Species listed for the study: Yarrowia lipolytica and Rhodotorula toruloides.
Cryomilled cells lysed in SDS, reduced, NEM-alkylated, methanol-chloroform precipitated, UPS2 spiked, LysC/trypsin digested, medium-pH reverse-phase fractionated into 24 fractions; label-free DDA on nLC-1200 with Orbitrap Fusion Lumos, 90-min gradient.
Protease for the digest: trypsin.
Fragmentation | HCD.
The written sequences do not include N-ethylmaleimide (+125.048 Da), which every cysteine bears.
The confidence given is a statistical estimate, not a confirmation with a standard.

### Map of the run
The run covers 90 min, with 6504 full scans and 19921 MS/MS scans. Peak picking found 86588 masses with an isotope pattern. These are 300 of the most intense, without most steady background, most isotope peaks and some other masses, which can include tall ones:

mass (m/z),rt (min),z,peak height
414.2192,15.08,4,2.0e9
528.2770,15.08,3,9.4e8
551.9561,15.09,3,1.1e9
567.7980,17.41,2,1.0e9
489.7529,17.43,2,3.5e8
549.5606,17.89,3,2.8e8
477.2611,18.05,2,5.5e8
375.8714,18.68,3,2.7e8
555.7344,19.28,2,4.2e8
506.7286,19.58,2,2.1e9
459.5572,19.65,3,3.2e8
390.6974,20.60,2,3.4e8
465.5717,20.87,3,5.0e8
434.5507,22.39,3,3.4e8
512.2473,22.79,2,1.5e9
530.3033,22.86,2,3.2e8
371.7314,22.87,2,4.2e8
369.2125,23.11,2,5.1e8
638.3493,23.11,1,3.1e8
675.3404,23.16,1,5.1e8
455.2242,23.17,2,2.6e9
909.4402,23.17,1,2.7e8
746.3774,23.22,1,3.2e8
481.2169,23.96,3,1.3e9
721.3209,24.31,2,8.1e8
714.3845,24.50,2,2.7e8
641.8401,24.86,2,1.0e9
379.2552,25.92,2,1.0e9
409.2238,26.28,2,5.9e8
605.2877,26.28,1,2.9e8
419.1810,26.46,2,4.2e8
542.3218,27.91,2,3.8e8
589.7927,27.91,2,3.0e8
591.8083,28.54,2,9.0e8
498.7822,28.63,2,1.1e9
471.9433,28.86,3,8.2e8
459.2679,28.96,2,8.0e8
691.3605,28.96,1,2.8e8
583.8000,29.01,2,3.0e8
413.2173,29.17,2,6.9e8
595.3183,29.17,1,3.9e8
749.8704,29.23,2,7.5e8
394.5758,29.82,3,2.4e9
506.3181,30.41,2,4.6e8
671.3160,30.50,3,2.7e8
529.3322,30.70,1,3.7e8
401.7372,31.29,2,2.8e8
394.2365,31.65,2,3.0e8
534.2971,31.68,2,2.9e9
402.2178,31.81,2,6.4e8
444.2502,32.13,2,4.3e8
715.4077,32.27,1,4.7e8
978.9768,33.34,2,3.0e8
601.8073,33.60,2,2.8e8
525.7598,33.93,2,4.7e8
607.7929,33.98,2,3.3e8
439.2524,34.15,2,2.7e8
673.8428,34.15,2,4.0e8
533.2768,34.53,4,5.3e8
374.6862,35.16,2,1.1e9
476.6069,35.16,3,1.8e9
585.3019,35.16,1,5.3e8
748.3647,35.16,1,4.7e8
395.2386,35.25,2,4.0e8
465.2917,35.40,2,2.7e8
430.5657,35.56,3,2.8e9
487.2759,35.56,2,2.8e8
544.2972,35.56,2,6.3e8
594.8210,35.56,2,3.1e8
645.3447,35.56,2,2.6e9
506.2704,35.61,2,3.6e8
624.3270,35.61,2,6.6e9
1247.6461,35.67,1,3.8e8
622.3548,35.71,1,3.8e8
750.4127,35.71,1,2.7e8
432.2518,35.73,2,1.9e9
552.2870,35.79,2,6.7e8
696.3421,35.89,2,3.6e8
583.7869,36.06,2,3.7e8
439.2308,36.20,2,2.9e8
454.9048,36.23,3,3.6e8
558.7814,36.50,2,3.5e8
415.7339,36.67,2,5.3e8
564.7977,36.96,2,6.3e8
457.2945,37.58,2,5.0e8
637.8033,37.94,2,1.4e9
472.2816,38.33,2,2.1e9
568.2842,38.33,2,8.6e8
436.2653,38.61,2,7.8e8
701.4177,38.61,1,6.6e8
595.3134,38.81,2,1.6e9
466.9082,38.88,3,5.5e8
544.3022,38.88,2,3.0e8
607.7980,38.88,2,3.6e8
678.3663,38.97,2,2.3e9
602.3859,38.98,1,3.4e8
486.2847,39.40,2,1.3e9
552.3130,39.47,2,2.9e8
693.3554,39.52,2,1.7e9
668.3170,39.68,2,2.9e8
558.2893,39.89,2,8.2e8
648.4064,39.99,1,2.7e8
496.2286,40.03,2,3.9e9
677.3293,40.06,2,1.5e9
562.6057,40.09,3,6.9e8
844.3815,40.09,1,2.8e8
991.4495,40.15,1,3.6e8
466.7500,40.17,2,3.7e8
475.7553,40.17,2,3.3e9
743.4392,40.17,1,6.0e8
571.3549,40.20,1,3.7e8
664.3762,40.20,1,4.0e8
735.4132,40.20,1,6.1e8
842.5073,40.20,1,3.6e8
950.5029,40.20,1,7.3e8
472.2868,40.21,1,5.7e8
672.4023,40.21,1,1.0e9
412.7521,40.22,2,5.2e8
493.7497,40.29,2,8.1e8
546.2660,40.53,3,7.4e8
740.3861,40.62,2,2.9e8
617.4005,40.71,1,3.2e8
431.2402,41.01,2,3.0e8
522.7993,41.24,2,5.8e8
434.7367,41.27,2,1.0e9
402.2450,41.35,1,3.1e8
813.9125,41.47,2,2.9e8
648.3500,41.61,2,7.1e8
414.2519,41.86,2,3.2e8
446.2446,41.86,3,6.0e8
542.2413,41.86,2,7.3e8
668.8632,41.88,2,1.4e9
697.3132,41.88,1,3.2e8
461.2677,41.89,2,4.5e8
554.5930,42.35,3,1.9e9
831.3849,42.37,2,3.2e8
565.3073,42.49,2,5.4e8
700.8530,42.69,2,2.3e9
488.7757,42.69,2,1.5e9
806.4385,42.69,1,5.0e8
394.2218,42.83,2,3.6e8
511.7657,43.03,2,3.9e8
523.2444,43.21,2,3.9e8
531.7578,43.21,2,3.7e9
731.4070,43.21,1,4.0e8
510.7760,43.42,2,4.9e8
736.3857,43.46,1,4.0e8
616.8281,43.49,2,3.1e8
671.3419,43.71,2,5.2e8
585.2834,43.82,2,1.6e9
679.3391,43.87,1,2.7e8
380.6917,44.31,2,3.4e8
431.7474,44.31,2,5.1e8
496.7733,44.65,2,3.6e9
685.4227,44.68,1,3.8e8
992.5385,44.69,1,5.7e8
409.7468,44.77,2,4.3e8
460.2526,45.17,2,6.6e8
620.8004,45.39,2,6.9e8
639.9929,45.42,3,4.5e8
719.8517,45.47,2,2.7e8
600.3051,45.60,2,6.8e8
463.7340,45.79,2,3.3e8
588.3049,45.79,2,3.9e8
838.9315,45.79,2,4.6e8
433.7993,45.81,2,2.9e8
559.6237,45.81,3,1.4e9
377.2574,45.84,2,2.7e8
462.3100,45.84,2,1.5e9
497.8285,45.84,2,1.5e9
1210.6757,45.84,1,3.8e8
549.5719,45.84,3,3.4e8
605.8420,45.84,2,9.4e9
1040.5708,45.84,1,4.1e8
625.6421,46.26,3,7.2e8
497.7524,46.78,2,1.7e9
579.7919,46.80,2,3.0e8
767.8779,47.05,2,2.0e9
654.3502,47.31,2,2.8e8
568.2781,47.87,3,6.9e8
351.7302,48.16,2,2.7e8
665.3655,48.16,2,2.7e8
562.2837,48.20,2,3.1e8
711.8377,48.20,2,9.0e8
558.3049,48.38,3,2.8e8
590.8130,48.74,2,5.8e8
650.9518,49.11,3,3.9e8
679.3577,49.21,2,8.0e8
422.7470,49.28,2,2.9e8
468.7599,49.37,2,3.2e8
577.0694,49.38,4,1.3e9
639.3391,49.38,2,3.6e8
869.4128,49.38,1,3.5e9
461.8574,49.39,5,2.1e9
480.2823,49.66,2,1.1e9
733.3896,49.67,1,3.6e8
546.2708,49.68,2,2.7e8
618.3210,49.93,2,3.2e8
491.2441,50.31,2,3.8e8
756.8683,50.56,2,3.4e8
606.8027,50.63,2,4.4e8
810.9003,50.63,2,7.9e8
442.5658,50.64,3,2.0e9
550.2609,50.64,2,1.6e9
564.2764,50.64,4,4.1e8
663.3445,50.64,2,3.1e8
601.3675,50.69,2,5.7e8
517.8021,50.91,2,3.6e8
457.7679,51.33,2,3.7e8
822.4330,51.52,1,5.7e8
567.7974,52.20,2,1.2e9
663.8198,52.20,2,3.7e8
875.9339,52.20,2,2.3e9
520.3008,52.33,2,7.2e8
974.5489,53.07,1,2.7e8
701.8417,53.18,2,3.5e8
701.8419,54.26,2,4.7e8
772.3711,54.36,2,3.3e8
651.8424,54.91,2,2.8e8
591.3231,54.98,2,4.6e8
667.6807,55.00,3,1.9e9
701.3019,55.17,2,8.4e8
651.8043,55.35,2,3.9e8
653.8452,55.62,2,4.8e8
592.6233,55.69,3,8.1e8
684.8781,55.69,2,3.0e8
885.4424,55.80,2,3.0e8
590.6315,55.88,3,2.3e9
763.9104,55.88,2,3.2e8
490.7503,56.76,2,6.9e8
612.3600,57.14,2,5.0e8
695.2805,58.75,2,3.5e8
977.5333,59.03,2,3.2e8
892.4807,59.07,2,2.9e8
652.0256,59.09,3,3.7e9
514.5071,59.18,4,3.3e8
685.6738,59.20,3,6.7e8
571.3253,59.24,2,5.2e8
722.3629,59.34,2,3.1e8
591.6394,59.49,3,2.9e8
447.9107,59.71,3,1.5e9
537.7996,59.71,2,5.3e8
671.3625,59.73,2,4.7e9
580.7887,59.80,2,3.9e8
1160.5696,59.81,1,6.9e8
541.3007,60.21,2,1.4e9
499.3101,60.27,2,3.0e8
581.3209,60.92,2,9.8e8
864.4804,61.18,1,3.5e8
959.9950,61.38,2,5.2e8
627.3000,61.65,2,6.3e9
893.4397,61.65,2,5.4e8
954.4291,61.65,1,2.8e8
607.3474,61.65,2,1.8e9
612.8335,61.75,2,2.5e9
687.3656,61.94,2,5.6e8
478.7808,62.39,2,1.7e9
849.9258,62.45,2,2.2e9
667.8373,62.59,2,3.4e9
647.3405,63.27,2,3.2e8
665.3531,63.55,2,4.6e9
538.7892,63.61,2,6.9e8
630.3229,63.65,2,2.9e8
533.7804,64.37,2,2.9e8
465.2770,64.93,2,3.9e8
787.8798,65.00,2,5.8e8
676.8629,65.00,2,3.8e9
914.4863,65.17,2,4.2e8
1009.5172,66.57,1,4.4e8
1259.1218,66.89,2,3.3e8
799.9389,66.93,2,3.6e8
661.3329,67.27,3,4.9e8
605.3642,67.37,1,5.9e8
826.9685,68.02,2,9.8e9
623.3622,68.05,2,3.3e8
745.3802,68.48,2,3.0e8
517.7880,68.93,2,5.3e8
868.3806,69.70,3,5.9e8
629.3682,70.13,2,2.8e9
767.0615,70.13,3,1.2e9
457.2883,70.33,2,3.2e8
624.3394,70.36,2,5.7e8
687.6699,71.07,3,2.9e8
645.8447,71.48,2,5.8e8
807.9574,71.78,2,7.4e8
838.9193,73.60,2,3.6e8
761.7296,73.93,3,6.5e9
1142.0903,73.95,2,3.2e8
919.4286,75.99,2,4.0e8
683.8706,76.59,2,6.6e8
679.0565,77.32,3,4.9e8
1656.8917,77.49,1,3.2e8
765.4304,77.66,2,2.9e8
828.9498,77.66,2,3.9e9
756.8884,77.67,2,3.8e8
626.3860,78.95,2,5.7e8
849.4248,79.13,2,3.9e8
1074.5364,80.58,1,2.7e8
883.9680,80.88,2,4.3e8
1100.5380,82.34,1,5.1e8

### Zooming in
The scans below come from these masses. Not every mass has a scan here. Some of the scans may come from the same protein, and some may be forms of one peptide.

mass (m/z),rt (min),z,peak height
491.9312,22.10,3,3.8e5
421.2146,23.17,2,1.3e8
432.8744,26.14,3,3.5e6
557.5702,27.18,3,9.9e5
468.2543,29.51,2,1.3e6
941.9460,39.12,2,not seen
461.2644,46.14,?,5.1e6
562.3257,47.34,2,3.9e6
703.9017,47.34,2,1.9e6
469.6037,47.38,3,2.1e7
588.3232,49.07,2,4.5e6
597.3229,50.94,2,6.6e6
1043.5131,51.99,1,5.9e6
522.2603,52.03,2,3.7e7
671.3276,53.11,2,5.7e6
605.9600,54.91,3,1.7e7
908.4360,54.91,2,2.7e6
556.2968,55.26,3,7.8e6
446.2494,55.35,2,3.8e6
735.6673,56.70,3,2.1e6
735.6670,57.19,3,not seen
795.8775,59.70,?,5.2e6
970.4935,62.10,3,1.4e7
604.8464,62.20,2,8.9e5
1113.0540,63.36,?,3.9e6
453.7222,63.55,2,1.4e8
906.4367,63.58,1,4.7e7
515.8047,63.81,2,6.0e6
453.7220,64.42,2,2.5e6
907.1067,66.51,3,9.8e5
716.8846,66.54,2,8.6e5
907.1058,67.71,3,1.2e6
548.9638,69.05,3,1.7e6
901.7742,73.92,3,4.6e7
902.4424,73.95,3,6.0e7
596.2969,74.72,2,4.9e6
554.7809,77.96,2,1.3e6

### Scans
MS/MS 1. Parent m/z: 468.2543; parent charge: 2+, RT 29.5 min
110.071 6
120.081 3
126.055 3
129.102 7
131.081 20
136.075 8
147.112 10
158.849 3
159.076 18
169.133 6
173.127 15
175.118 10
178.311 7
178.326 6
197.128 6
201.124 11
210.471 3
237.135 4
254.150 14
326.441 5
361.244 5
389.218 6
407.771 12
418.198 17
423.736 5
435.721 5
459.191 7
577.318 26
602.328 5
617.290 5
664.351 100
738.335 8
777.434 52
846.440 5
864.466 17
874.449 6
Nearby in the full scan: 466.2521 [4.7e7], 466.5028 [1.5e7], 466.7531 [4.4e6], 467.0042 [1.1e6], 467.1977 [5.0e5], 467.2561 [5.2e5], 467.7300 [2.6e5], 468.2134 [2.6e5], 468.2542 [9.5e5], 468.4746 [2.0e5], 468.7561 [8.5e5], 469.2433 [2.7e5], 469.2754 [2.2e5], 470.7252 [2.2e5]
Assignment: ASLSSETLK (confidence 0.99)
Peaks accounted for:
  129.10 y1-H2O
  131.08 a2
  147.11 y1
  159.08 b2
  173.13 internal SL-CO
  201.12 internal SL
  237.14 y4-NH3 2+
  254.15 b3-H2O
  361.24 y3
  389.22 y7 2+
  423.74 y8-H2O 2+
  577.32 y5
  664.35 y6
  777.43 y7
  864.47 y8

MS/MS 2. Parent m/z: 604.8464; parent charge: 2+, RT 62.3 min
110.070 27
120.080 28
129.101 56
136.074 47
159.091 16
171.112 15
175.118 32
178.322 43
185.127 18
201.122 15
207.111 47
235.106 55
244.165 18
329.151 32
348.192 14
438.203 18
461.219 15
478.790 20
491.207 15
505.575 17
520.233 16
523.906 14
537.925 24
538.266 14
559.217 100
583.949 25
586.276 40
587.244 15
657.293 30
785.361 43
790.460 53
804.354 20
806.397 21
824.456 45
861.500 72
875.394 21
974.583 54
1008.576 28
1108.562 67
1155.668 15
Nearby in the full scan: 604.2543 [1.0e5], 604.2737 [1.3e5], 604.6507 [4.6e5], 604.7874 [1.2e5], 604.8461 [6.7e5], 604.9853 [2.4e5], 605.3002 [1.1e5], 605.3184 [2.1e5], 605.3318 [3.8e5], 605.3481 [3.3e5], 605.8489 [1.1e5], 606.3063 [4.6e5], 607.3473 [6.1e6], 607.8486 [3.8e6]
Assignment: YALATSALLSAK (confidence 0.90)
Peaks accounted for:
  129.10 y1-H2O
  136.07 immonium Y
  201.12 y2-NH3
  207.11 a2
  235.11 b2
  348.19 b3
  478.79 y10-H2O 2+
  790.46 y8
  861.50 y9
  974.58 y10

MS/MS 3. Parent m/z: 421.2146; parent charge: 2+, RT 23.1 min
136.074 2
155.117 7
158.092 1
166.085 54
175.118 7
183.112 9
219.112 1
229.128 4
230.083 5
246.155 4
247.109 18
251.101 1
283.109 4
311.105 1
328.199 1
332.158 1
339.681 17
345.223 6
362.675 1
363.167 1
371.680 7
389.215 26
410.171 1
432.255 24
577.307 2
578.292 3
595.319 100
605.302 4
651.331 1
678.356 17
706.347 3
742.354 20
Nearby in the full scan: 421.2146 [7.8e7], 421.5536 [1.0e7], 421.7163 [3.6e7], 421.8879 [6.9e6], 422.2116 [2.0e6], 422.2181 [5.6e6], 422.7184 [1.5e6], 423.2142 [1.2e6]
Assignment: VM[Oxidation]YSVAR (confidence 0.99)
Peaks accounted for:
  136.07 immonium Y
  158.09 y1-NH3
  175.12 y1
  183.11 b2-CH4SO
  229.13 y2-NH3
  246.16 y2
  247.11 b2
  251.10 internal YS
  283.11 internal M[Oxidation]Y-CO
  311.11 internal M[Oxidation]Y
  328.20 y3-NH3
  339.68 y6-CH4SO 2+
  345.22 y3
  362.68 y6-H2O 2+
  363.17 y6-NH3 2+
  371.68 y6 2+
  389.22 parent-CH4SO 2+
  410.17 b3
  432.26 y4
  577.31 y5-H2O
  578.29 y5-NH3
  595.32 y5
  678.36 y6-CH4SO
  742.35 y6

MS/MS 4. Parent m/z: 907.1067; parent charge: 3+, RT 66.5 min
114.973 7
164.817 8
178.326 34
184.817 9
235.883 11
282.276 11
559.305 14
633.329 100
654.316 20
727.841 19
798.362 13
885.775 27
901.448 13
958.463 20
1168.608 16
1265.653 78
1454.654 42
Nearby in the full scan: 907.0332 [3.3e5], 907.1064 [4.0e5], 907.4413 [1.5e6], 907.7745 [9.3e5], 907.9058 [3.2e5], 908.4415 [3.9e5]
Assignment: GGAGGRPGGMPGLGGAGM[Oxidation]PPLGPGGMPDLSK (confidence 0.60)
Peaks accounted for:
  559.31 y5
  633.33 y13 2+
  654.32 b17 2+
  727.84 b18 2+
  798.36 b10
  885.78 parent-CH4SO 3+
  901.45 y9
  958.46 y10
  1168.61 y12
  1265.65 y13
  1454.65 b18

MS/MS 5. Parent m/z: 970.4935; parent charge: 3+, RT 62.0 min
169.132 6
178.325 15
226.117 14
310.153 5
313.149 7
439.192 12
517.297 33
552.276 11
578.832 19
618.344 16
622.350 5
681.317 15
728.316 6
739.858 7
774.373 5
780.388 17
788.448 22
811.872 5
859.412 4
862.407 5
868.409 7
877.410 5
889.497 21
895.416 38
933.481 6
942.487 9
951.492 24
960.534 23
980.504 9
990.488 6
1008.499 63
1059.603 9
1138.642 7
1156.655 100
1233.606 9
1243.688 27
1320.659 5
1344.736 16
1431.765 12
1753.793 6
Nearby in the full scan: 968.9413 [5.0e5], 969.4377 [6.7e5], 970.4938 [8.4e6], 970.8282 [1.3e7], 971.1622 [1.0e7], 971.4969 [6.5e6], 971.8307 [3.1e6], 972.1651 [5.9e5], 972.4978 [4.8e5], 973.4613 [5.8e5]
Assignment: TAHEIEVDLPQSGTSTSPVATGLTPTTAK (confidence 0.99)
Peaks accounted for:
  226.12 internal PQ
  310.15 b3
  313.15 internal PQS
  439.19 b4
  517.30 y5
  552.28 b5
  578.83 y12 2+
  618.34 y6
  622.35 y13 2+
  681.32 b6
  739.86 b14 2+
  774.37 b15-H2O 2+
  780.39 b7
  788.45 y8
  868.41 b17-H2O 2+
  877.41 b17 2+
  889.50 y9
  895.42 b8
  942.49 y20-H2O 2+
  951.49 y20 2+
  960.53 y10
  980.50 a9
  990.49 b9-H2O
  1008.50 b9
  1059.60 y11
  1138.64 y12-H2O
  1156.66 y12
  1233.61 b11
  1243.69 y13
  1344.74 y14
  1431.77 y15

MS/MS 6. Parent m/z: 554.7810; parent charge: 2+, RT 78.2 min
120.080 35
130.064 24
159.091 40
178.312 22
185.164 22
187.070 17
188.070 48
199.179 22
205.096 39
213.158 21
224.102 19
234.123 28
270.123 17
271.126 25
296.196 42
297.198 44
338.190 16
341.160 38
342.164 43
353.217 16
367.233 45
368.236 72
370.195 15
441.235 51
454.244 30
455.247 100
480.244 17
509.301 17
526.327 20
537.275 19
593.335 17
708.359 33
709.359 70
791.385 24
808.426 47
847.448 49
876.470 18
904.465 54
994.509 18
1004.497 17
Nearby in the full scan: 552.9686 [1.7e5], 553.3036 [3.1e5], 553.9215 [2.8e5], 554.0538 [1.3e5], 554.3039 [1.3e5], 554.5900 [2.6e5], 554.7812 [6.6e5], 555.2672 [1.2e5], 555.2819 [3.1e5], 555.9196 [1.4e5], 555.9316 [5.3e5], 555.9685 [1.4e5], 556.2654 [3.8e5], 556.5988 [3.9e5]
Assignment: no confident match

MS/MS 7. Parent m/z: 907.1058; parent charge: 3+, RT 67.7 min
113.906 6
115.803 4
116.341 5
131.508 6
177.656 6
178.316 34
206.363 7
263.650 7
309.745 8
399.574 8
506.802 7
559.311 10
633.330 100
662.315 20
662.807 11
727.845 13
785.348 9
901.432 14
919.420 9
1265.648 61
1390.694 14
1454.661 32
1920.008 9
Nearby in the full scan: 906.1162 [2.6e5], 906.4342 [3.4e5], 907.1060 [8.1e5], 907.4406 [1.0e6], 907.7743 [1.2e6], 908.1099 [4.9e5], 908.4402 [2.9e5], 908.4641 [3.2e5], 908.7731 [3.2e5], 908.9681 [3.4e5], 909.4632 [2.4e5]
Assignment: GGAGGRPGGM[Oxidation]PGLGGAGMPPLGPGGMPDLSK (confidence 0.55)
Peaks accounted for:
  559.31 y5
  633.33 y13 2+
  662.32 b17 2+
  727.85 b18 2+
  901.43 y9
  1265.65 y13
  1454.66 b18

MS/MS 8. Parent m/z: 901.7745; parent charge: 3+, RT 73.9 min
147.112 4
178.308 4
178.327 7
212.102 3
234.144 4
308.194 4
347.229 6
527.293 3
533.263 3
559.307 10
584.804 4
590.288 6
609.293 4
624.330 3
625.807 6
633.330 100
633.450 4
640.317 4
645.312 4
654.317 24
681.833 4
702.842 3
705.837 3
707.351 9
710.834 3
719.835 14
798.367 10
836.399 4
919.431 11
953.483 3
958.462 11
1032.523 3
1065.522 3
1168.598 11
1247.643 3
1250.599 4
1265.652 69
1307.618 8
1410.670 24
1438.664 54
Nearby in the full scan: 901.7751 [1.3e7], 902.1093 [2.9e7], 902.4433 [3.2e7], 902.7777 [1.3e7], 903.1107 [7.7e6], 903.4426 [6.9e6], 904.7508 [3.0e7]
Assignment: GGAGGRPGGMPGLGGAGMPPLGPGGMPDLSK (confidence 0.90)
Peaks accounted for:
  147.11 y1
  212.10 internal PGG
  234.14 y2
  308.19 internal PPL
  347.23 y3
  533.26 b13 2+
  559.31 y5
  584.80 y12 2+
  590.29 b15 2+
  624.33 y13-H2O 2+
  625.81 b16 2+
  633.33 y13 2+
  645.31 b17-H2O 2+
  654.32 b17 2+
  710.83 b18-H2O 2+
  719.84 b18 2+
  798.37 b10
  953.48 y21 2+
  958.46 y10
  1065.52 b13
  1168.60 y12
  1247.64 y13-H2O
  1250.60 b16
  1265.65 y13
  1307.62 b17
  1410.67 a18
  1438.66 b18

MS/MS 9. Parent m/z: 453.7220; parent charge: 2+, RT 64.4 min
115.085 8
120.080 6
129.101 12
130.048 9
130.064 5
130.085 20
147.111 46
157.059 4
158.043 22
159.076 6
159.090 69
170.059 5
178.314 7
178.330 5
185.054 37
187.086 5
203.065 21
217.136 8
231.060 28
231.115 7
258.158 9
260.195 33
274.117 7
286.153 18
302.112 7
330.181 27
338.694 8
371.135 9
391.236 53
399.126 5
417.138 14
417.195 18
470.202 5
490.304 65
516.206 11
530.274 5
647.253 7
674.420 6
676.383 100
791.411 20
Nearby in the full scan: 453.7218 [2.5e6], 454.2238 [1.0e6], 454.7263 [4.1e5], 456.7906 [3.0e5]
Assignment: N[Deamidated]DWVMIK (confidence 0.99)
Peaks accounted for:
  129.10 y1-H2O
  130.09 y1-NH3
  147.11 y1
  159.09 immonium W
  203.07 a2
  231.06 b2
  231.12 internal VM
  258.16 internal WV-CO
  260.20 y2
  274.12 internal DW-CO
  286.15 internal WV
  302.11 internal DW
  330.18 y5-NH3 2+
  338.69 y5 2+
  391.24 y3
  399.13 b3-H2O
  417.14 b3
  417.20 internal WVM
  490.30 y4
  516.21 b4
  530.27 internal WVMI
  676.38 y5
  791.41 y6

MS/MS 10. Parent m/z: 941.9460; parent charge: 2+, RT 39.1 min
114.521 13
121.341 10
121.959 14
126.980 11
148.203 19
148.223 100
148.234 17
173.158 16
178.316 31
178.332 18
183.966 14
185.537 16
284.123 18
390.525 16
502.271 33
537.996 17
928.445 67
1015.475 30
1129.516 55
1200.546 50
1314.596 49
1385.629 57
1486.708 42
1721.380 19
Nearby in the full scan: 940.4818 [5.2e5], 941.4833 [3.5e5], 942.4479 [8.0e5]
Assignment: PDALTANANSPDVDAQAGR (confidence 0.99)
Peaks accounted for:
  284.12 b3
  502.27 y5
  928.45 y9
  1015.48 y10
  1129.52 y11
  1200.55 y12
  1314.60 y13
  1385.63 y14

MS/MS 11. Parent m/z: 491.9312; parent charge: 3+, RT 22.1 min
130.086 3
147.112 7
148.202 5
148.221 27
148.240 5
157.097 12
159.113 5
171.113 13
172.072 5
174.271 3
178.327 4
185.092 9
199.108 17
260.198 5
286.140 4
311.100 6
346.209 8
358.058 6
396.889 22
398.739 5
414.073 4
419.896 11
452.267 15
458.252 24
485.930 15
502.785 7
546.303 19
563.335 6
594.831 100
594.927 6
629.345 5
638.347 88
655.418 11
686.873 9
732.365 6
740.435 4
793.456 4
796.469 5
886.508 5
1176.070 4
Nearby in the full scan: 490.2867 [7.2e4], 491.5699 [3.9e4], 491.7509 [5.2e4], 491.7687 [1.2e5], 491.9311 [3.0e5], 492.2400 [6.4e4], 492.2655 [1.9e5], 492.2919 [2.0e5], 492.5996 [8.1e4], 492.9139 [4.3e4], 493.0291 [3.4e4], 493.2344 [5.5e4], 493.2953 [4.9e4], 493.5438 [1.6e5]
Assignment: TPSPSTPSRPPPPR (confidence 0.99)
Peaks accounted for:
  157.10 internal PS-CO
  171.11 a2
  185.09 internal PS
  199.11 b2
  286.14 b3
  396.89 y11 3+
  452.27 y8 2+
  458.25 y13 3+
  485.93 parent-H2O 3+
  502.79 y9 2+
  546.30 y10 2+
  563.34 y5
  594.83 y11 2+
  629.35 y12-H2O 2+
  638.35 y12 2+
  686.87 y13 2+

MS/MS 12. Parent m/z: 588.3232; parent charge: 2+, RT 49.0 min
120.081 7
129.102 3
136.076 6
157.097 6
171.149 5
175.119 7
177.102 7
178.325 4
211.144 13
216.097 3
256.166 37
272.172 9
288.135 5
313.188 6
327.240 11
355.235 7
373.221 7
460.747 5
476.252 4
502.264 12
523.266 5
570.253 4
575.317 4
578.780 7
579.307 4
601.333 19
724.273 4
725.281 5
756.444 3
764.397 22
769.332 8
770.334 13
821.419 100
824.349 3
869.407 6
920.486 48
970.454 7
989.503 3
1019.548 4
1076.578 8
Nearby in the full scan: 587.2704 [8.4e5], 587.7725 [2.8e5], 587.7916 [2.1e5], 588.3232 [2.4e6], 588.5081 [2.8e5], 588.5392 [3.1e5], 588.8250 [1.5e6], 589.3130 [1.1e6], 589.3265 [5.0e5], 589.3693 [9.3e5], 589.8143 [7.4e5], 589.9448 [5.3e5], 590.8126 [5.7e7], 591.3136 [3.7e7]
Assignment: VGVVGYVETPR (confidence 0.99)
Peaks accounted for:
  129.10 a2
  136.08 immonium Y
  157.10 b2
  175.12 y1
  256.17 b3
  272.17 y2
  313.19 internal GVVG
  327.24 a4
  355.24 b4
  373.22 y3
  460.75 y8 2+
  502.26 y4
  575.32 b6
  601.33 y5
  764.40 y6
  821.42 y7
  920.49 y8
  1019.55 y9
  1076.58 y10

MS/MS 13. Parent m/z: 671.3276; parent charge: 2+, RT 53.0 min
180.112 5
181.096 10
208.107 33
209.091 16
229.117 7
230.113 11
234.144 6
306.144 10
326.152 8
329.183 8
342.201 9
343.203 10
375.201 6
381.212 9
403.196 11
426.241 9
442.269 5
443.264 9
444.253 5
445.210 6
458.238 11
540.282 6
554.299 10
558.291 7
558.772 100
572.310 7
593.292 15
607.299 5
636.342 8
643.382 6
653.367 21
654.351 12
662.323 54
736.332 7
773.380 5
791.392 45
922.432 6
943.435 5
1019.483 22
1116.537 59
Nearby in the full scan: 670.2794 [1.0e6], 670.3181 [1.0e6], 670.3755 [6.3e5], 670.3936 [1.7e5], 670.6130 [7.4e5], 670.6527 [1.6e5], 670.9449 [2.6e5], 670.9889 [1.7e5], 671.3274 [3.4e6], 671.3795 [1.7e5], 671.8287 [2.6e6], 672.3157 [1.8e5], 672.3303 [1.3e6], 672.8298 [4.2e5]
Assignment: QPPPMPTPDFSK (confidence 0.99)
Peaks accounted for:
  208.11 b2-H2O
  209.09 b2-NH3
  234.14 y2
  306.14 b3-NH3
  326.15 internal PPM
  381.21 y3
  403.20 b4-NH3
  558.77 y10 2+
  593.29 y5
  607.30 y11 2+
  662.32 parent-H2O 2+
  773.38 y7-H2O
  791.39 y7
  922.43 y8
  943.44 b9-H2O
  1019.48 y9
  1116.54 y10

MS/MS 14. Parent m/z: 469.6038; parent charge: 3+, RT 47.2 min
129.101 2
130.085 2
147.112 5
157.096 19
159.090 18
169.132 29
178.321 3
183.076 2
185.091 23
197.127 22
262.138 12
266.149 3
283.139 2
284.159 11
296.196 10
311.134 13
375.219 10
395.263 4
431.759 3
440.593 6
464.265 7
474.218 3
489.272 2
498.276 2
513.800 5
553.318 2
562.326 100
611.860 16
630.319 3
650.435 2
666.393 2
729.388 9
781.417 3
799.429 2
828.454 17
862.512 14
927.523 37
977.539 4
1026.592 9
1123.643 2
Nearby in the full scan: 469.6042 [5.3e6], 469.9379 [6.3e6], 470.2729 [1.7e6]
Assignment: SPVPVVVVRPDDK (confidence 0.99)
Peaks accounted for:
  129.10 y1-H2O
  130.09 y1-NH3
  147.11 y1
  157.10 a2
  169.13 internal PV-CO
  185.09 b2
  197.13 internal PV
  262.14 y2
  266.15 b3-H2O
  284.16 b3
  296.20 internal VPV
  375.22 y10 3+
  395.26 internal VPVV
  440.59 y12 3+
  464.27 y8 2+
  474.22 y4
  513.80 y9 2+
  553.32 y10-H2O 2+
  562.33 y10 2+
  611.86 y11 2+
  630.32 y5
  650.44 internal PVVVVR
  729.39 y6
  828.45 y7
  927.52 y8
  1026.59 y9
  1123.64 y10

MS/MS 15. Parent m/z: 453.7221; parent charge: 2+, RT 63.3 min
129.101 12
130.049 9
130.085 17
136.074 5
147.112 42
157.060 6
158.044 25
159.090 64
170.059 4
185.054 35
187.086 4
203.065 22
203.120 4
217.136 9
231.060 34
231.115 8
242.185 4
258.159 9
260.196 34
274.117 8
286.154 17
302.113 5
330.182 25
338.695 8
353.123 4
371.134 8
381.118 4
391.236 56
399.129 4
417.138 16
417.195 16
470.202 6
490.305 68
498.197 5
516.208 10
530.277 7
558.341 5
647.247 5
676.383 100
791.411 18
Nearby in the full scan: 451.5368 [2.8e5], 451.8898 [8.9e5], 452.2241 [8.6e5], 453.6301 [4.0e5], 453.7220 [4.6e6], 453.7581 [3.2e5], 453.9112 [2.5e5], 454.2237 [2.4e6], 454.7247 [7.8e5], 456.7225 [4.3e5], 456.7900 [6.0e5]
The same precursor as scan 9. The peaks in common include scan 9's b4, y1, y2, y3, y4, y5, y5 2+ and y6.
Assignment: N[Deamidated]DWVMIK (confidence 0.99)
Peaks accounted for:
  129.10 y1-H2O
  130.09 y1-NH3
  147.11 y1
  159.09 immonium W
  203.07 a2
  203.12 internal VM-CO
  231.06 b2
  231.12 internal VM
  242.19 y2-H2O
  258.16 internal WV-CO
  260.20 y2
  274.12 internal DW-CO
  286.15 internal WV
  302.11 internal DW
  330.18 y5-NH3 2+
  338.70 y5 2+
  391.24 y3
  399.13 b3-H2O
  417.14 b3
  417.20 internal WVM
  490.31 y4
  498.20 b4-H2O
  516.21 b4
  530.28 internal WVMI
  647.25 b5
  676.38 y5
  791.41 y6

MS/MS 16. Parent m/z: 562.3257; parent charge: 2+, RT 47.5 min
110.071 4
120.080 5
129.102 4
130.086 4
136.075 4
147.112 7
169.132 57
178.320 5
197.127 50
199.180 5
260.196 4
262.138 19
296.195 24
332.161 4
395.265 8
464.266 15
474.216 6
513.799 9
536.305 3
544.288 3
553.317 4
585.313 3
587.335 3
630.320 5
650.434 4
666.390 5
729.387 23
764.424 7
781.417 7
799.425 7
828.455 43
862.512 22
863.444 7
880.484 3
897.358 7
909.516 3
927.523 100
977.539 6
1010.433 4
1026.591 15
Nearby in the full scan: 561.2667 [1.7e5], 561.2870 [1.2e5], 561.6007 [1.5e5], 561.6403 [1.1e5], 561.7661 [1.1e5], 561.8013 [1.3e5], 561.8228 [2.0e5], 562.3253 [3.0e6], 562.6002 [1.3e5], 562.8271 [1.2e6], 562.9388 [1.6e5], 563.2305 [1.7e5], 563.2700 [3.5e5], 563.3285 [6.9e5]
Against scan 14, this peptide measures about 283.15 Da lighter. Recurring here: scan 14's y4, y5, y6, y7, y8, y8 2+, y9 and y9 2+.
Assignment: PVVVVRPDDK (confidence 0.99)
Peaks accounted for:
  129.10 y1-H2O
  130.09 y1-NH3
  147.11 y1
  169.13 a2
  197.13 b2
  262.14 y2
  296.20 b3
  395.27 b4
  464.27 y8 2+
  474.22 y4
  513.80 y9 2+
  553.32 parent-H2O 2+
  630.32 y5
  650.43 b6
  729.39 y6
  828.46 y7
  862.51 b8
  909.52 y8-H2O
  927.52 y8
  977.54 b9
  1026.59 y9

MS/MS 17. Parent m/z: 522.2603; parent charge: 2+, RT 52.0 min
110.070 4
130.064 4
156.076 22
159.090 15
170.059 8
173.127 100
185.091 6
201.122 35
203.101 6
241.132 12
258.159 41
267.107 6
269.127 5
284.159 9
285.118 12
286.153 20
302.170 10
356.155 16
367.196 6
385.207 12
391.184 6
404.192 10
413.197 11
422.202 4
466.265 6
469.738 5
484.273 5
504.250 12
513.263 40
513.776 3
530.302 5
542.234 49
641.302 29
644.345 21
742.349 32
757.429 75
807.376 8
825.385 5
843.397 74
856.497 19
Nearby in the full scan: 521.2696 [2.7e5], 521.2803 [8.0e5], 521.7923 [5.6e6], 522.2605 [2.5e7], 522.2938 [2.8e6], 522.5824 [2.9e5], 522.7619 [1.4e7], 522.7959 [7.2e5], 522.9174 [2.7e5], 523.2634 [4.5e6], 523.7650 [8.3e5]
Assignment: SLTTVWAEH (confidence 0.99)
Peaks accounted for:
  110.07 immonium H
  156.08 y1
  159.09 immonium W
  173.13 a2
  185.09 internal TT-H2O
  201.12 b2
  203.10 internal TT
  258.16 internal VW-CO
  267.11 y2-H2O
  284.16 b3-H2O
  285.12 y2
  286.15 internal VW
  302.17 b3
  356.16 y3
  385.21 b4-H2O
  413.20 y7-H2O 2+
  422.20 y7 2+
  469.74 y8-H2O 2+
  484.27 b5-H2O
  542.23 y4
  641.30 y5
  742.35 y6
  825.39 y7-H2O
  843.40 y7

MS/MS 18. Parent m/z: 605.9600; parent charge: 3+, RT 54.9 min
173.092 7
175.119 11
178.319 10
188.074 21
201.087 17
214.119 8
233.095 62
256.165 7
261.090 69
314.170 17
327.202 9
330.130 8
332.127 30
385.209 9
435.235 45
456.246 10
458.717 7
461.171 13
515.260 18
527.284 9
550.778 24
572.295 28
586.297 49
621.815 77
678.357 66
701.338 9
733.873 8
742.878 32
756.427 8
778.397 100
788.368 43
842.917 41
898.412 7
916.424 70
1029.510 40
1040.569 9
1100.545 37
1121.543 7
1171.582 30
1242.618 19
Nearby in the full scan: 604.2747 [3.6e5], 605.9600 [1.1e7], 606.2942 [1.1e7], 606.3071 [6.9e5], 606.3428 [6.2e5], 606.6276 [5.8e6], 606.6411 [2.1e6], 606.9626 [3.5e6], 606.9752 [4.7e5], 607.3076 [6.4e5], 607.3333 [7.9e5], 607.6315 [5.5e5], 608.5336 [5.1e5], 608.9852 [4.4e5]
Assignment: MEAELAAAIQSEHPYR (confidence 0.99)
Peaks accounted for:
  173.09 internal EA-CO
  175.12 y1
  201.09 internal EA
  214.12 internal AAA
  233.10 a2
  256.17 internal LAA
  261.09 b2
  314.17 internal AEL
  327.20 internal LAAA
  330.13 internal EAE
  332.13 b3
  385.21 internal AELA
  435.24 y3
  458.72 y7 2+
  461.17 b4
  515.26 y8 2+
  550.78 y9 2+
  572.30 y4
  586.30 y10 2+
  621.82 y11 2+
  678.36 y12 2+
  701.34 y5
  733.87 y13-H2O 2+
  742.88 y13 2+
  778.40 y14 2+
  788.37 y6
  842.92 y15 2+
  898.41 y7-H2O
  916.42 y7
  1029.51 y8
  1100.55 y9
  1171.58 y10
  1242.62 y11

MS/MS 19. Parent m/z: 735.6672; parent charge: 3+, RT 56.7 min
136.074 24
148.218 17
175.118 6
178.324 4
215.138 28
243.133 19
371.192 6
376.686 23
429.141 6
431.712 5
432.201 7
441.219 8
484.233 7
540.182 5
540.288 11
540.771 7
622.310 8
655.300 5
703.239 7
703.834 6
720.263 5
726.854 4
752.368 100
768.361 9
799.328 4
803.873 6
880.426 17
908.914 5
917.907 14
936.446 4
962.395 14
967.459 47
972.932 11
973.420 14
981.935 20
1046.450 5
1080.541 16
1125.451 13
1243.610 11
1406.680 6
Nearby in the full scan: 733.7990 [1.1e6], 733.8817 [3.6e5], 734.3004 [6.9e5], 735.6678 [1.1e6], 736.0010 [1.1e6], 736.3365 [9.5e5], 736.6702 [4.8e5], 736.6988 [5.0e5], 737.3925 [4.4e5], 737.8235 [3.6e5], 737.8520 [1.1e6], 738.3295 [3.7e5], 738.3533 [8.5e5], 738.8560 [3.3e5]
Assignment: LEQCAEYYLSQPDVHER (confidence 0.99)
Peaks accounted for:
  136.07 immonium Y
  175.12 y1
  215.14 a2
  243.13 b2
  371.19 b3
  376.69 y6 2+
  429.14 internal CAE
  431.71 y7-H2O 2+
  432.20 y7-NH3 2+
  441.22 y3
  484.23 y8 2+
  540.29 y4
  540.77 y9 2+
  622.31 y10 2+
  703.83 y11 2+
  752.37 y6
  768.36 y12 2+
  799.33 b6
  803.87 y13 2+
  880.43 y7
  908.91 y14-H2O 2+
  917.91 y14 2+
  962.40 b7
  967.46 y8
  972.93 y15-H2O 2+
  973.42 y15-NH3 2+
  981.94 y15 2+
  1046.45 y16 2+
  1080.54 y9
  1125.45 b8
  1243.61 y10
  1406.68 y11

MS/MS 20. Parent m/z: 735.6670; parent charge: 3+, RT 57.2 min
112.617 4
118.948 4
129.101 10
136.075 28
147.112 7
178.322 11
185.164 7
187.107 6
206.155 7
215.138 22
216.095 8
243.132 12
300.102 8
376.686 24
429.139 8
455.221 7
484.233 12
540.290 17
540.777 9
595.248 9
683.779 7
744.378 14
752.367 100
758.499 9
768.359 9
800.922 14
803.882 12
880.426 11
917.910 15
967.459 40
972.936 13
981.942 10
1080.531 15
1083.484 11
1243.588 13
The same precursor as scan 19. Shared peaks include scan 19's y8 2+, y9, y9 2+, y10, y12 2+, y13 2+, y14 2+ and y15 2+.
Assignment: LEQCAEYYLSQPDVHER (confidence 0.99)
Peaks accounted for:
  136.08 immonium Y
  215.14 a2
  216.10 internal SQ
  243.13 b2
  300.10 internal CA
  376.69 y6 2+
  484.23 y8 2+
  540.29 y4
  540.78 y9 2+
  752.37 y6
  768.36 y12 2+
  803.88 y13 2+
  880.43 y7
  917.91 y14 2+
  967.46 y8
  972.94 y15-H2O 2+
  981.94 y15 2+
  1080.53 y9
  1243.59 y10

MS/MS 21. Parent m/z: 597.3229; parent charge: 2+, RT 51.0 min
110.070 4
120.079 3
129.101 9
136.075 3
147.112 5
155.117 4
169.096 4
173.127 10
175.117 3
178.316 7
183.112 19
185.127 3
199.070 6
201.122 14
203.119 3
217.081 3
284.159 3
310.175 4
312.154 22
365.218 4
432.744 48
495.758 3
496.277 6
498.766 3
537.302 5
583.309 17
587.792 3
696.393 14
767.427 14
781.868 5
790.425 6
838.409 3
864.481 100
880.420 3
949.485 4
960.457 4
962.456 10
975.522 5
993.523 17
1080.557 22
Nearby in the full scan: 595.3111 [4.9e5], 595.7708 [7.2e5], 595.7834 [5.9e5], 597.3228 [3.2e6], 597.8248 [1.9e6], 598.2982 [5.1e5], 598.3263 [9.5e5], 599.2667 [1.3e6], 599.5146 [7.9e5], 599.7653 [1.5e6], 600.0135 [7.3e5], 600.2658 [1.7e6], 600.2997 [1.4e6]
Assignment: LSEPALSSVYK (confidence 0.99)
Peaks accounted for:
  129.10 y1-H2O
  136.08 immonium Y
  147.11 y1
  169.10 internal PA
  173.13 a2
  183.11 b2-H2O
  185.13 internal AL
  199.07 internal SE-H2O
  201.12 b2
  217.08 internal SE
  310.18 y2
  312.15 b3-H2O
  432.74 y8 2+
  496.28 y4
  583.31 y5
  696.39 y6
  767.43 y7
  864.48 y8
  975.52 y9-H2O
  993.52 y9
  1080.56 y10

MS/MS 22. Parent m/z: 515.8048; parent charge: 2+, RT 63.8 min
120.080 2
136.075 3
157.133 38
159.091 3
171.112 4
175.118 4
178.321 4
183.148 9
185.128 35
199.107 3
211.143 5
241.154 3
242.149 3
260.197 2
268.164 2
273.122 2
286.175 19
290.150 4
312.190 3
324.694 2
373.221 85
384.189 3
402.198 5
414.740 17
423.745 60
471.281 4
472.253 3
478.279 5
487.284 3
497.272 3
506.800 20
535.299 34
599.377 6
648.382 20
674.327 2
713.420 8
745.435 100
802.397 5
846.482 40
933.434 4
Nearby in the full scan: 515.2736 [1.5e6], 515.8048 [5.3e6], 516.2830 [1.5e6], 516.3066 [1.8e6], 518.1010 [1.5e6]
Assignment: AITPLGGFVR (confidence 0.99)
Peaks accounted for:
  120.08 immonium F
  157.13 a2
  171.11 internal LG
  175.12 y1
  183.15 internal PL-CO
  185.13 b2
  199.11 internal TP
  211.14 internal PL
  268.16 b3-H2O
  286.18 b3
  312.19 internal ITP
  324.69 y6 2+
  373.22 y7 2+
  414.74 y8-H2O 2+
  423.75 y8 2+
  471.28 y9-H2O 2+
  472.25 internal PLGGF
  478.28 y4
  506.80 parent-H2O 2+
  535.30 y5
  648.38 y6
  745.44 y7
  846.48 y8

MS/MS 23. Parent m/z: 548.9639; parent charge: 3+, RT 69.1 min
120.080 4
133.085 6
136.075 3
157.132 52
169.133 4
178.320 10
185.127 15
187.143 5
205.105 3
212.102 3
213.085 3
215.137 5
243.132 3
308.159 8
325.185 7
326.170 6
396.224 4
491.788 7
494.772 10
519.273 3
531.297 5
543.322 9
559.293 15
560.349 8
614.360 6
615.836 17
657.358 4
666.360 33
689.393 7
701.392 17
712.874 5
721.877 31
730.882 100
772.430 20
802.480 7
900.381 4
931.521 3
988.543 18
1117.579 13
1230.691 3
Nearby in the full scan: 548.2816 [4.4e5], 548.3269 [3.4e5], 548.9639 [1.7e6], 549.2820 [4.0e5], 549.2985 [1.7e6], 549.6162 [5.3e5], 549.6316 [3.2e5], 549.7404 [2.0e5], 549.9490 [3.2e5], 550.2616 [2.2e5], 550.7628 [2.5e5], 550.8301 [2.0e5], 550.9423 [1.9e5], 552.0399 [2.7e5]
Assignment: AIETLEGELESLRGK (confidence 0.99)
Peaks accounted for:
  157.13 a2
  185.13 b2
  187.14 internal TL-CO
  215.14 internal TL
  243.13 internal IE
  494.77 y9 2+
  543.32 y5-NH3
  559.29 y10 2+
  560.35 y5
  615.84 y11 2+
  666.36 y12 2+
  689.39 y6
  712.87 b13-NH3 2+
  721.88 y13-H2O 2+
  730.88 y13 2+
  802.48 y7
  931.52 y8
  988.54 y9
  1117.58 y10

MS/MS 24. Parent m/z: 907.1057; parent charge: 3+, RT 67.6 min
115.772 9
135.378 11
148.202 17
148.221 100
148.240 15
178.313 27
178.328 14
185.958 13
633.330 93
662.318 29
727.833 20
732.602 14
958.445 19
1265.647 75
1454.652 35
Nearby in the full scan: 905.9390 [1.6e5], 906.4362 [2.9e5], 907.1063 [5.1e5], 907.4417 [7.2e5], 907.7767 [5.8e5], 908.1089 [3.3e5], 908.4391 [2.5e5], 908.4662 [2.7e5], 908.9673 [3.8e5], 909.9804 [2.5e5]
Assignment: GGAGGRPGGM[Oxidation]PGLGGAGMPPLGPGGMPDLSK (confidence 0.45); GGAGGRPGGMPGLGGAGM[Oxidation]PPLGPGGMPDLSK (confidence 0.10)
These differ only in where the modification sits.
Peaks accounted for (top candidate):
  633.33 y13 2+
  662.32 b17 2+
  727.83 b18 2+
  1265.65 y13
  1454.65 b18

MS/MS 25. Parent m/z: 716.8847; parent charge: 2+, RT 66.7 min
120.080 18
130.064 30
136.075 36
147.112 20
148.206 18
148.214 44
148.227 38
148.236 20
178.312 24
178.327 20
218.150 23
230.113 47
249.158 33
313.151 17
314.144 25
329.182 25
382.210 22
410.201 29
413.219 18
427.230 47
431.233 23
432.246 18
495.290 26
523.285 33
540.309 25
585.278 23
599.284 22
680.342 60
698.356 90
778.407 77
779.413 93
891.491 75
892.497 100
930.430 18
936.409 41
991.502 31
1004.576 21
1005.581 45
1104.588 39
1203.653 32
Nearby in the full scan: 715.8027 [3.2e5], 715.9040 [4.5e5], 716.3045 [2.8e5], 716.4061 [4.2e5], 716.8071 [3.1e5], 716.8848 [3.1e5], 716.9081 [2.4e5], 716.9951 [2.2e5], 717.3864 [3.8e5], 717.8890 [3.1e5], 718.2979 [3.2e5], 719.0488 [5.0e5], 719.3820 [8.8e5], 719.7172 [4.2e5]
Assignment: TQVIMMVGLQGAGK (confidence 0.90)
Peaks accounted for:
  147.11 y1
  230.11 b2
  329.18 b3
  991.50 y10
  1104.59 y11
  1203.65 y12

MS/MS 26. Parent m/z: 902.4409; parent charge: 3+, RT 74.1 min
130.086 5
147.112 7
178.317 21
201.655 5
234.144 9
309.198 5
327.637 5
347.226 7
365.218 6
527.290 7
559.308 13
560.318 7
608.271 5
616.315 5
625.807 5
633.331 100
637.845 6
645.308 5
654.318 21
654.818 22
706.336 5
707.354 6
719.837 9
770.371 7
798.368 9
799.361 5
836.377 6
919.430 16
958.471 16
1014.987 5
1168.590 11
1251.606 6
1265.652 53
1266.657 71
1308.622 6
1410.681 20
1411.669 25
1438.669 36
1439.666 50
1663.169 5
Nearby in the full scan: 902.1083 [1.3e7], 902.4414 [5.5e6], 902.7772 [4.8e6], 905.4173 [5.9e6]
Assignment: GGAGGRPGGMPGLGGAGMPPLGPGGMPDLSK isolated at M+2 (confidence 0.90)
Peaks accounted for:
  130.09 y1-NH3
  147.11 y1
  234.14 y2
  347.23 y3
  365.22 internal PPLG
  559.31 y5
  625.81 b16 2+
  633.33 y13 2+
  645.31 b17-H2O 2+
  654.32 b17 2+
  654.82 b17 2+ 13C
  719.84 b18 2+
  770.37 a10
  798.37 b10
  958.47 y10
  1168.59 y12
  1265.65 y13
  1266.66 y13 13C
  1438.67 b18
  1439.67 b18 13C

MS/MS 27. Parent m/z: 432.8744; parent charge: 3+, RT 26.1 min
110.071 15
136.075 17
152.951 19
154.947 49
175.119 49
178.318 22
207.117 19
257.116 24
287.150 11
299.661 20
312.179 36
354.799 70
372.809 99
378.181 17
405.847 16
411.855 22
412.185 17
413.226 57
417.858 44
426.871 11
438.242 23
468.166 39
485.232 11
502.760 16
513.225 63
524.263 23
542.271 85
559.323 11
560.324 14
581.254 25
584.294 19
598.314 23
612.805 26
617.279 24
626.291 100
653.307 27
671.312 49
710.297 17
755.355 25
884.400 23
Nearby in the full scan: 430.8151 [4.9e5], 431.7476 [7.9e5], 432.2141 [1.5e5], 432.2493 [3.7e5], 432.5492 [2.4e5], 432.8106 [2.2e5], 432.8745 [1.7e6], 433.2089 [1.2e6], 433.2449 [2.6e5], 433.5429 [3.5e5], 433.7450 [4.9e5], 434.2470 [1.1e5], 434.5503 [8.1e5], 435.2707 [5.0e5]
Assignment: CRQLEETHR (confidence 0.99)
Peaks accounted for:
  110.07 immonium H
  175.12 y1
  207.12 y3 2+
  257.12 b3 2+
  312.18 y2
  378.18 b5 2+
  413.23 y3
  426.87 parent-H2O 3+
  485.23 a3
  513.23 b3
  524.26 y4-H2O
  542.27 y4
  653.31 y5-H2O
  671.31 y5
  755.36 b5
  884.40 b6

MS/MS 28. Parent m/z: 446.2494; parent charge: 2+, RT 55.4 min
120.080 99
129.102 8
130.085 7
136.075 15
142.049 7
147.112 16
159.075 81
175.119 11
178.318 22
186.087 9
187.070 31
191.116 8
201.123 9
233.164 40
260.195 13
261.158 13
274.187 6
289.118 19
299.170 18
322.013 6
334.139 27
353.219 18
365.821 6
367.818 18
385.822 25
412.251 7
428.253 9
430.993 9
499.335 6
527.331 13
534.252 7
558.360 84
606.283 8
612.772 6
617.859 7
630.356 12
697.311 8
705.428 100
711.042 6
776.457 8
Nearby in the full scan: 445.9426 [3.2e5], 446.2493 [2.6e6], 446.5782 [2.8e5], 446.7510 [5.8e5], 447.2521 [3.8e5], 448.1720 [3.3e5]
Assignment: DAFIGQLK (confidence 0.95)
Peaks accounted for:
  120.08 immonium F
  129.10 y1-H2O
  130.09 y1-NH3
  147.11 y1
  159.08 a2
  186.09 internal GQ
  187.07 b2
  233.16 internal FI-CO
  260.20 y2
  261.16 internal FI
  299.17 internal IGQ
  334.14 b3
  353.22 y6 2+
  412.25 internal IGQL
  428.25 y4-NH3
  558.36 y5
  705.43 y6
  776.46 y7

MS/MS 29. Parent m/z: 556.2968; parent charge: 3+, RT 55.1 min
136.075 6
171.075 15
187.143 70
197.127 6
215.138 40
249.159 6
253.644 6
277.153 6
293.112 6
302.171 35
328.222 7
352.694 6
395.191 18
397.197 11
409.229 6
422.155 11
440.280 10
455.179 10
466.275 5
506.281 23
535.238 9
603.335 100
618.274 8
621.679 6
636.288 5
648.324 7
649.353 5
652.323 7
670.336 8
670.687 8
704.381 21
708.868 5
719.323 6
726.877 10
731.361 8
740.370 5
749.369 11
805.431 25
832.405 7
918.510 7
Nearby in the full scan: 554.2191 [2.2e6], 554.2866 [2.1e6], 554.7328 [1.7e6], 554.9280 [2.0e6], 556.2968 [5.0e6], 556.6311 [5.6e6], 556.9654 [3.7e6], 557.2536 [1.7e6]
Assignment: TLIYEEITTPPPRH (confidence 0.99)
Peaks accounted for:
  136.08 immonium Y
  187.14 a2
  197.13 b2-H2O
  215.14 b2
  249.16 internal IY-CO
  253.64 y4 2+
  277.15 internal IY
  293.11 internal YE
  302.17 y5 2+
  328.22 b3
  352.69 y6 2+
  409.23 y3
  422.16 internal YEE
  506.28 y4
  535.24 internal IYEE
  603.34 y5
  670.34 y11 2+
  704.38 y6
  726.88 y12 2+
  731.36 b6-H2O
  749.37 b6
  805.43 y7
  918.51 y8

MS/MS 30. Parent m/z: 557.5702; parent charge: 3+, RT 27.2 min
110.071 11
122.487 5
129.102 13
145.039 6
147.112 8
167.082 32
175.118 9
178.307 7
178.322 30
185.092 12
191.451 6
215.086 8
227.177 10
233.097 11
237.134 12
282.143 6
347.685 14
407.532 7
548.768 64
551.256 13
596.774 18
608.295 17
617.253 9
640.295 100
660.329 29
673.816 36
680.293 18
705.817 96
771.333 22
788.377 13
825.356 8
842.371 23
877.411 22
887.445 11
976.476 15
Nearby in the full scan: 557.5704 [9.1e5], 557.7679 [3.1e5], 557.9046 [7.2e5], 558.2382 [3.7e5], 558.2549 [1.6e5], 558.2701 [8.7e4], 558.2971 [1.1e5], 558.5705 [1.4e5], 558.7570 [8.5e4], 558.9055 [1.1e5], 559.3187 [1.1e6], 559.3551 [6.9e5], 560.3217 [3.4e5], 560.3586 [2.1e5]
Assignment: EMMSRPGAMEEM[Oxidation]QK (confidence 0.98)
Peaks accounted for:
  129.10 y1-H2O
  147.11 y1
  233.10 a2
  551.26 y4
  596.77 y10 2+
  608.30 y11-CH4SO 2+
  617.25 b5-H2O
  640.30 y11 2+
  673.82 y12-CH4SO 2+
  680.29 y5
  705.82 y12 2+
  771.33 y13 2+
  842.37 b8-H2O

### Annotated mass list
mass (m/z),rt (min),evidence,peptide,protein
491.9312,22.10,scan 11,TPSPSTPSRPPPPR,Myosin-binding domain-containing protein (A0A0K3CDJ2)
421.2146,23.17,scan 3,VM[Oxidation]YSVAR,BY PROTMAP: gi|342319576|gb|EGU11523.1| 60S ribosomal protein L3 [Rhodotorula glutinis ATCC 204091] (A0A0K3CE84)
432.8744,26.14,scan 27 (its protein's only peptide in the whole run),CRQLEETHR,Structural maintenance of chromosomes protein (A0A511K862) (rests on one peptide)
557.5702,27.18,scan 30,EMMSRPGAMEEM[Oxidation]QK,signal-recognition-particle GTPase (A0A0K3CGN9)
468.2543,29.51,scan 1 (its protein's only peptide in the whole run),ASLSSETLK,pH-response regulator protein palC (A0A0K3CRA0) (rests on one peptide)
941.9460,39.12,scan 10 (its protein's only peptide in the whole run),PDALTANANSPDVDAQAGR,Ribosomal protein S9/S16-domain containing protein (A0A0K3C8M3) (rests on one peptide)
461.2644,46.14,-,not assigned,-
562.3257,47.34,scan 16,PVVVVRPDDK,BY PROTMAP: gi|472585459|gb|EMS23013.1| Usp (Universal stress protein) family protein [Rhodosporidium toruloides NP11] gi|647399427|emb|CDR44189.1| RHTO0S09e01024g1_1 [Rhodosporidium toruloides] (A0A0K3CMM8)
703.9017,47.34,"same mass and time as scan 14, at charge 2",SPVPVVVVRPDDK,BY PROTMAP: gi|472585459|gb|EMS23013.1| Usp (Universal stress protein) family protein [Rhodosporidium toruloides NP11] gi|647399427|emb|CDR44189.1| RHTO0S09e01024g1_1 [Rhodosporidium toruloides] (A0A0K3CMM8)
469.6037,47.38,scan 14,SPVPVVVVRPDDK,BY PROTMAP: gi|472585459|gb|EMS23013.1| Usp (Universal stress protein) family protein [Rhodosporidium toruloides NP11] gi|647399427|emb|CDR44189.1| RHTO0S09e01024g1_1 [Rhodosporidium toruloides] (A0A0K3CMM8)
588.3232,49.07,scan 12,VGVVGYVETPR,BY PROTMAP: gi|342319576|gb|EGU11523.1| 60S ribosomal protein L3 [Rhodotorula glutinis ATCC 204091] (A0A0K3CE84)
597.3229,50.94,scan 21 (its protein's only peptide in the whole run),LSEPALSSVYK,Phosphotransferase family protein (A0A0K3CCB8) (rests on one peptide)
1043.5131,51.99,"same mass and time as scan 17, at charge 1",SLTTVWAEH,BY PROTMAP: gi|342319576|gb|EGU11523.1| 60S ribosomal protein L3 [Rhodotorula glutinis ATCC 204091] (A0A0K3CE84)
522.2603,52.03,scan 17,SLTTVWAEH,BY PROTMAP: gi|342319576|gb|EGU11523.1| 60S ribosomal protein L3 [Rhodotorula glutinis ATCC 204091] (A0A0K3CE84)
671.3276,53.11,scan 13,QPPPMPTPDFSK,BY PROTMAP: gi|472582302|gb|EMS19994.1| DNA replication complex GINS protein SLD5 [Rhodosporidium toruloides NP11] gi|647400207|emb|CDR45492.1| RHTO0S11e00782g1_1 [Rhodosporidium toruloides] (A0A0K3C7L8)
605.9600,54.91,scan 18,MEAELAAAIQSEHPYR,DNA repair protein RAD14 (A0A511KFV5)
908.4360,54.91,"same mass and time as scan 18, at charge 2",MEAELAAAIQSEHPYR,DNA repair protein RAD14 (A0A511KFV5)
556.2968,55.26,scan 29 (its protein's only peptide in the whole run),TLIYEEITTPPPRH,Mitogen-activated protein kinase (A0A0K3C9B7) (rests on one peptide)
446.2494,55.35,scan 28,DAFIGQLK,BY PROTMAP: gi|342319576|gb|EGU11523.1| 60S ribosomal protein L3 [Rhodotorula glutinis ATCC 204091] (A0A0K3CE84)
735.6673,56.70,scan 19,LEQCAEYYLSQPDVHER,BY PROTMAP: gi|472582302|gb|EMS19994.1| DNA replication complex GINS protein SLD5 [Rhodosporidium toruloides NP11] gi|647400207|emb|CDR45492.1| RHTO0S11e00782g1_1 [Rhodosporidium toruloides] (A0A0K3C7L8)
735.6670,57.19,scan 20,LEQCAEYYLSQPDVHER,BY PROTMAP: gi|472582302|gb|EMS19994.1| DNA replication complex GINS protein SLD5 [Rhodosporidium toruloides NP11] gi|647400207|emb|CDR45492.1| RHTO0S11e00782g1_1 [Rhodosporidium toruloides] (A0A0K3C7L8)
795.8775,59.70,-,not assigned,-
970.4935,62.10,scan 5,TAHEIEVDLPQSGTSTSPVATGLTPTTAK,Myosin-binding domain-containing protein (A0A0K3CDJ2)
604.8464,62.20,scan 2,YALATSALLSAK,Myosin-binding domain-containing protein (A0A0K3CDJ2)
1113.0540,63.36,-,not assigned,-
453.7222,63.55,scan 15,N[Deamidated]DWVMIK,BY PROTMAP: gi|342319576|gb|EGU11523.1| 60S ribosomal protein L3 [Rhodotorula glutinis ATCC 204091] (A0A0K3CE84)
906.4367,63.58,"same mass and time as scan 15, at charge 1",N[Deamidated]DWVMIK,BY PROTMAP: gi|342319576|gb|EGU11523.1| 60S ribosomal protein L3 [Rhodotorula glutinis ATCC 204091] (A0A0K3CE84)
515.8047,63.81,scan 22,AITPLGGFVR,BY PROTMAP: gi|342319576|gb|EGU11523.1| 60S ribosomal protein L3 [Rhodotorula glutinis ATCC 204091] (A0A0K3CE84)
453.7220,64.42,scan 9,N[Deamidated]DWVMIK,BY PROTMAP: gi|342319576|gb|EGU11523.1| 60S ribosomal protein L3 [Rhodotorula glutinis ATCC 204091] (A0A0K3CE84)
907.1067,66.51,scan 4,GGAGGRPGGMPGLGGAGM[Oxidation]PPLGPGGMPDLSK (uncertain),"signal-recognition-particle GTPase (A0A0K3CGN9), if the peptide is right"
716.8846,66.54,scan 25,TQVIMMVGLQGAGK,signal-recognition-particle GTPase (A0A0K3CGN9)
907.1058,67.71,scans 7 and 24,GGAGGRPGGM[Oxidation]PGLGGAGMPPLGPGGMPDLSK (uncertain),"signal-recognition-particle GTPase (A0A0K3CGN9), if the peptide is right"
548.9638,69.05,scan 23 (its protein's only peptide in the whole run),AIETLEGELESLRGK,Structural maintenance of chromosomes protein 4 (A0A0K3CPZ1) (rests on one peptide)
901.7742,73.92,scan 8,GGAGGRPGGMPGLGGAGMPPLGPGGMPDLSK,signal-recognition-particle GTPase (A0A0K3CGN9)
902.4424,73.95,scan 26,GGAGGRPGGMPGLGGAGMPPLGPGGMPDLSK isolated at M+2,signal-recognition-particle GTPase (A0A0K3CGN9)
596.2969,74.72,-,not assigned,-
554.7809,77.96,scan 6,not assigned,-

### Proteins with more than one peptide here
- Scans 2, 5 and 11: 3 peptides of Myosin-binding domain-containing protein (FGENESH: predicted gene_2.281, A0A0K3CDJ2). These scans cover residues 46-59, 74-85 and 554-582 of its 1024 residues.
- Scans 3, 9, 12, 15, 17, 22 and 28: 6 peptides of BY PROTMAP: gi|342319576|gb|EGU11523.1| 60S ribosomal protein L3 [Rhodotorula glutinis ATCC 204091] (FGENESH: predicted gene_6.36, A0A0K3CE84). These scans cover residues 136-146, 150-158, 311-317, 355-364, 370-376 and 428-435 of its 439 residues.
- Scans 8, 25, 26 and 30: 3 peptides of signal-recognition-particle GTPase (FGENESH: predicted gene_3.628, A0A0K3CGN9). These scans cover residues 116-129, 517-547 and 566-579 of its 612 residues. Scans 4, 7 and 24 may belong here too.
- Scans 13, 19 and 20: 2 peptides of BY PROTMAP: gi|472582302|gb|EMS19994.1| DNA replication complex GINS protein SLD5 [Rhodosporidium toruloides NP11] gi|647400207|emb|CDR45492.1| RHTO0S11e00782g1_1 [Rhodosporidium toruloides] (FGENESH: predicted gene_3.26, A0A0K3C7L8). These scans cover residues 190-206 and 241-252 of its 300 residues.
- Scans 14 and 16: 2 peptides of BY PROTMAP: gi|472585459|gb|EMS23013.1| Usp (Universal stress protein) family protein [Rhodosporidium toruloides NP11] gi|647399427|emb|CDR44189.1| RHTO0S09e01024g1_1 [Rhodosporidium toruloides] (FGENESH: predicted gene_11.294, A0A0K3CMM8). These scans cover residues 281-293 of its 428 residues.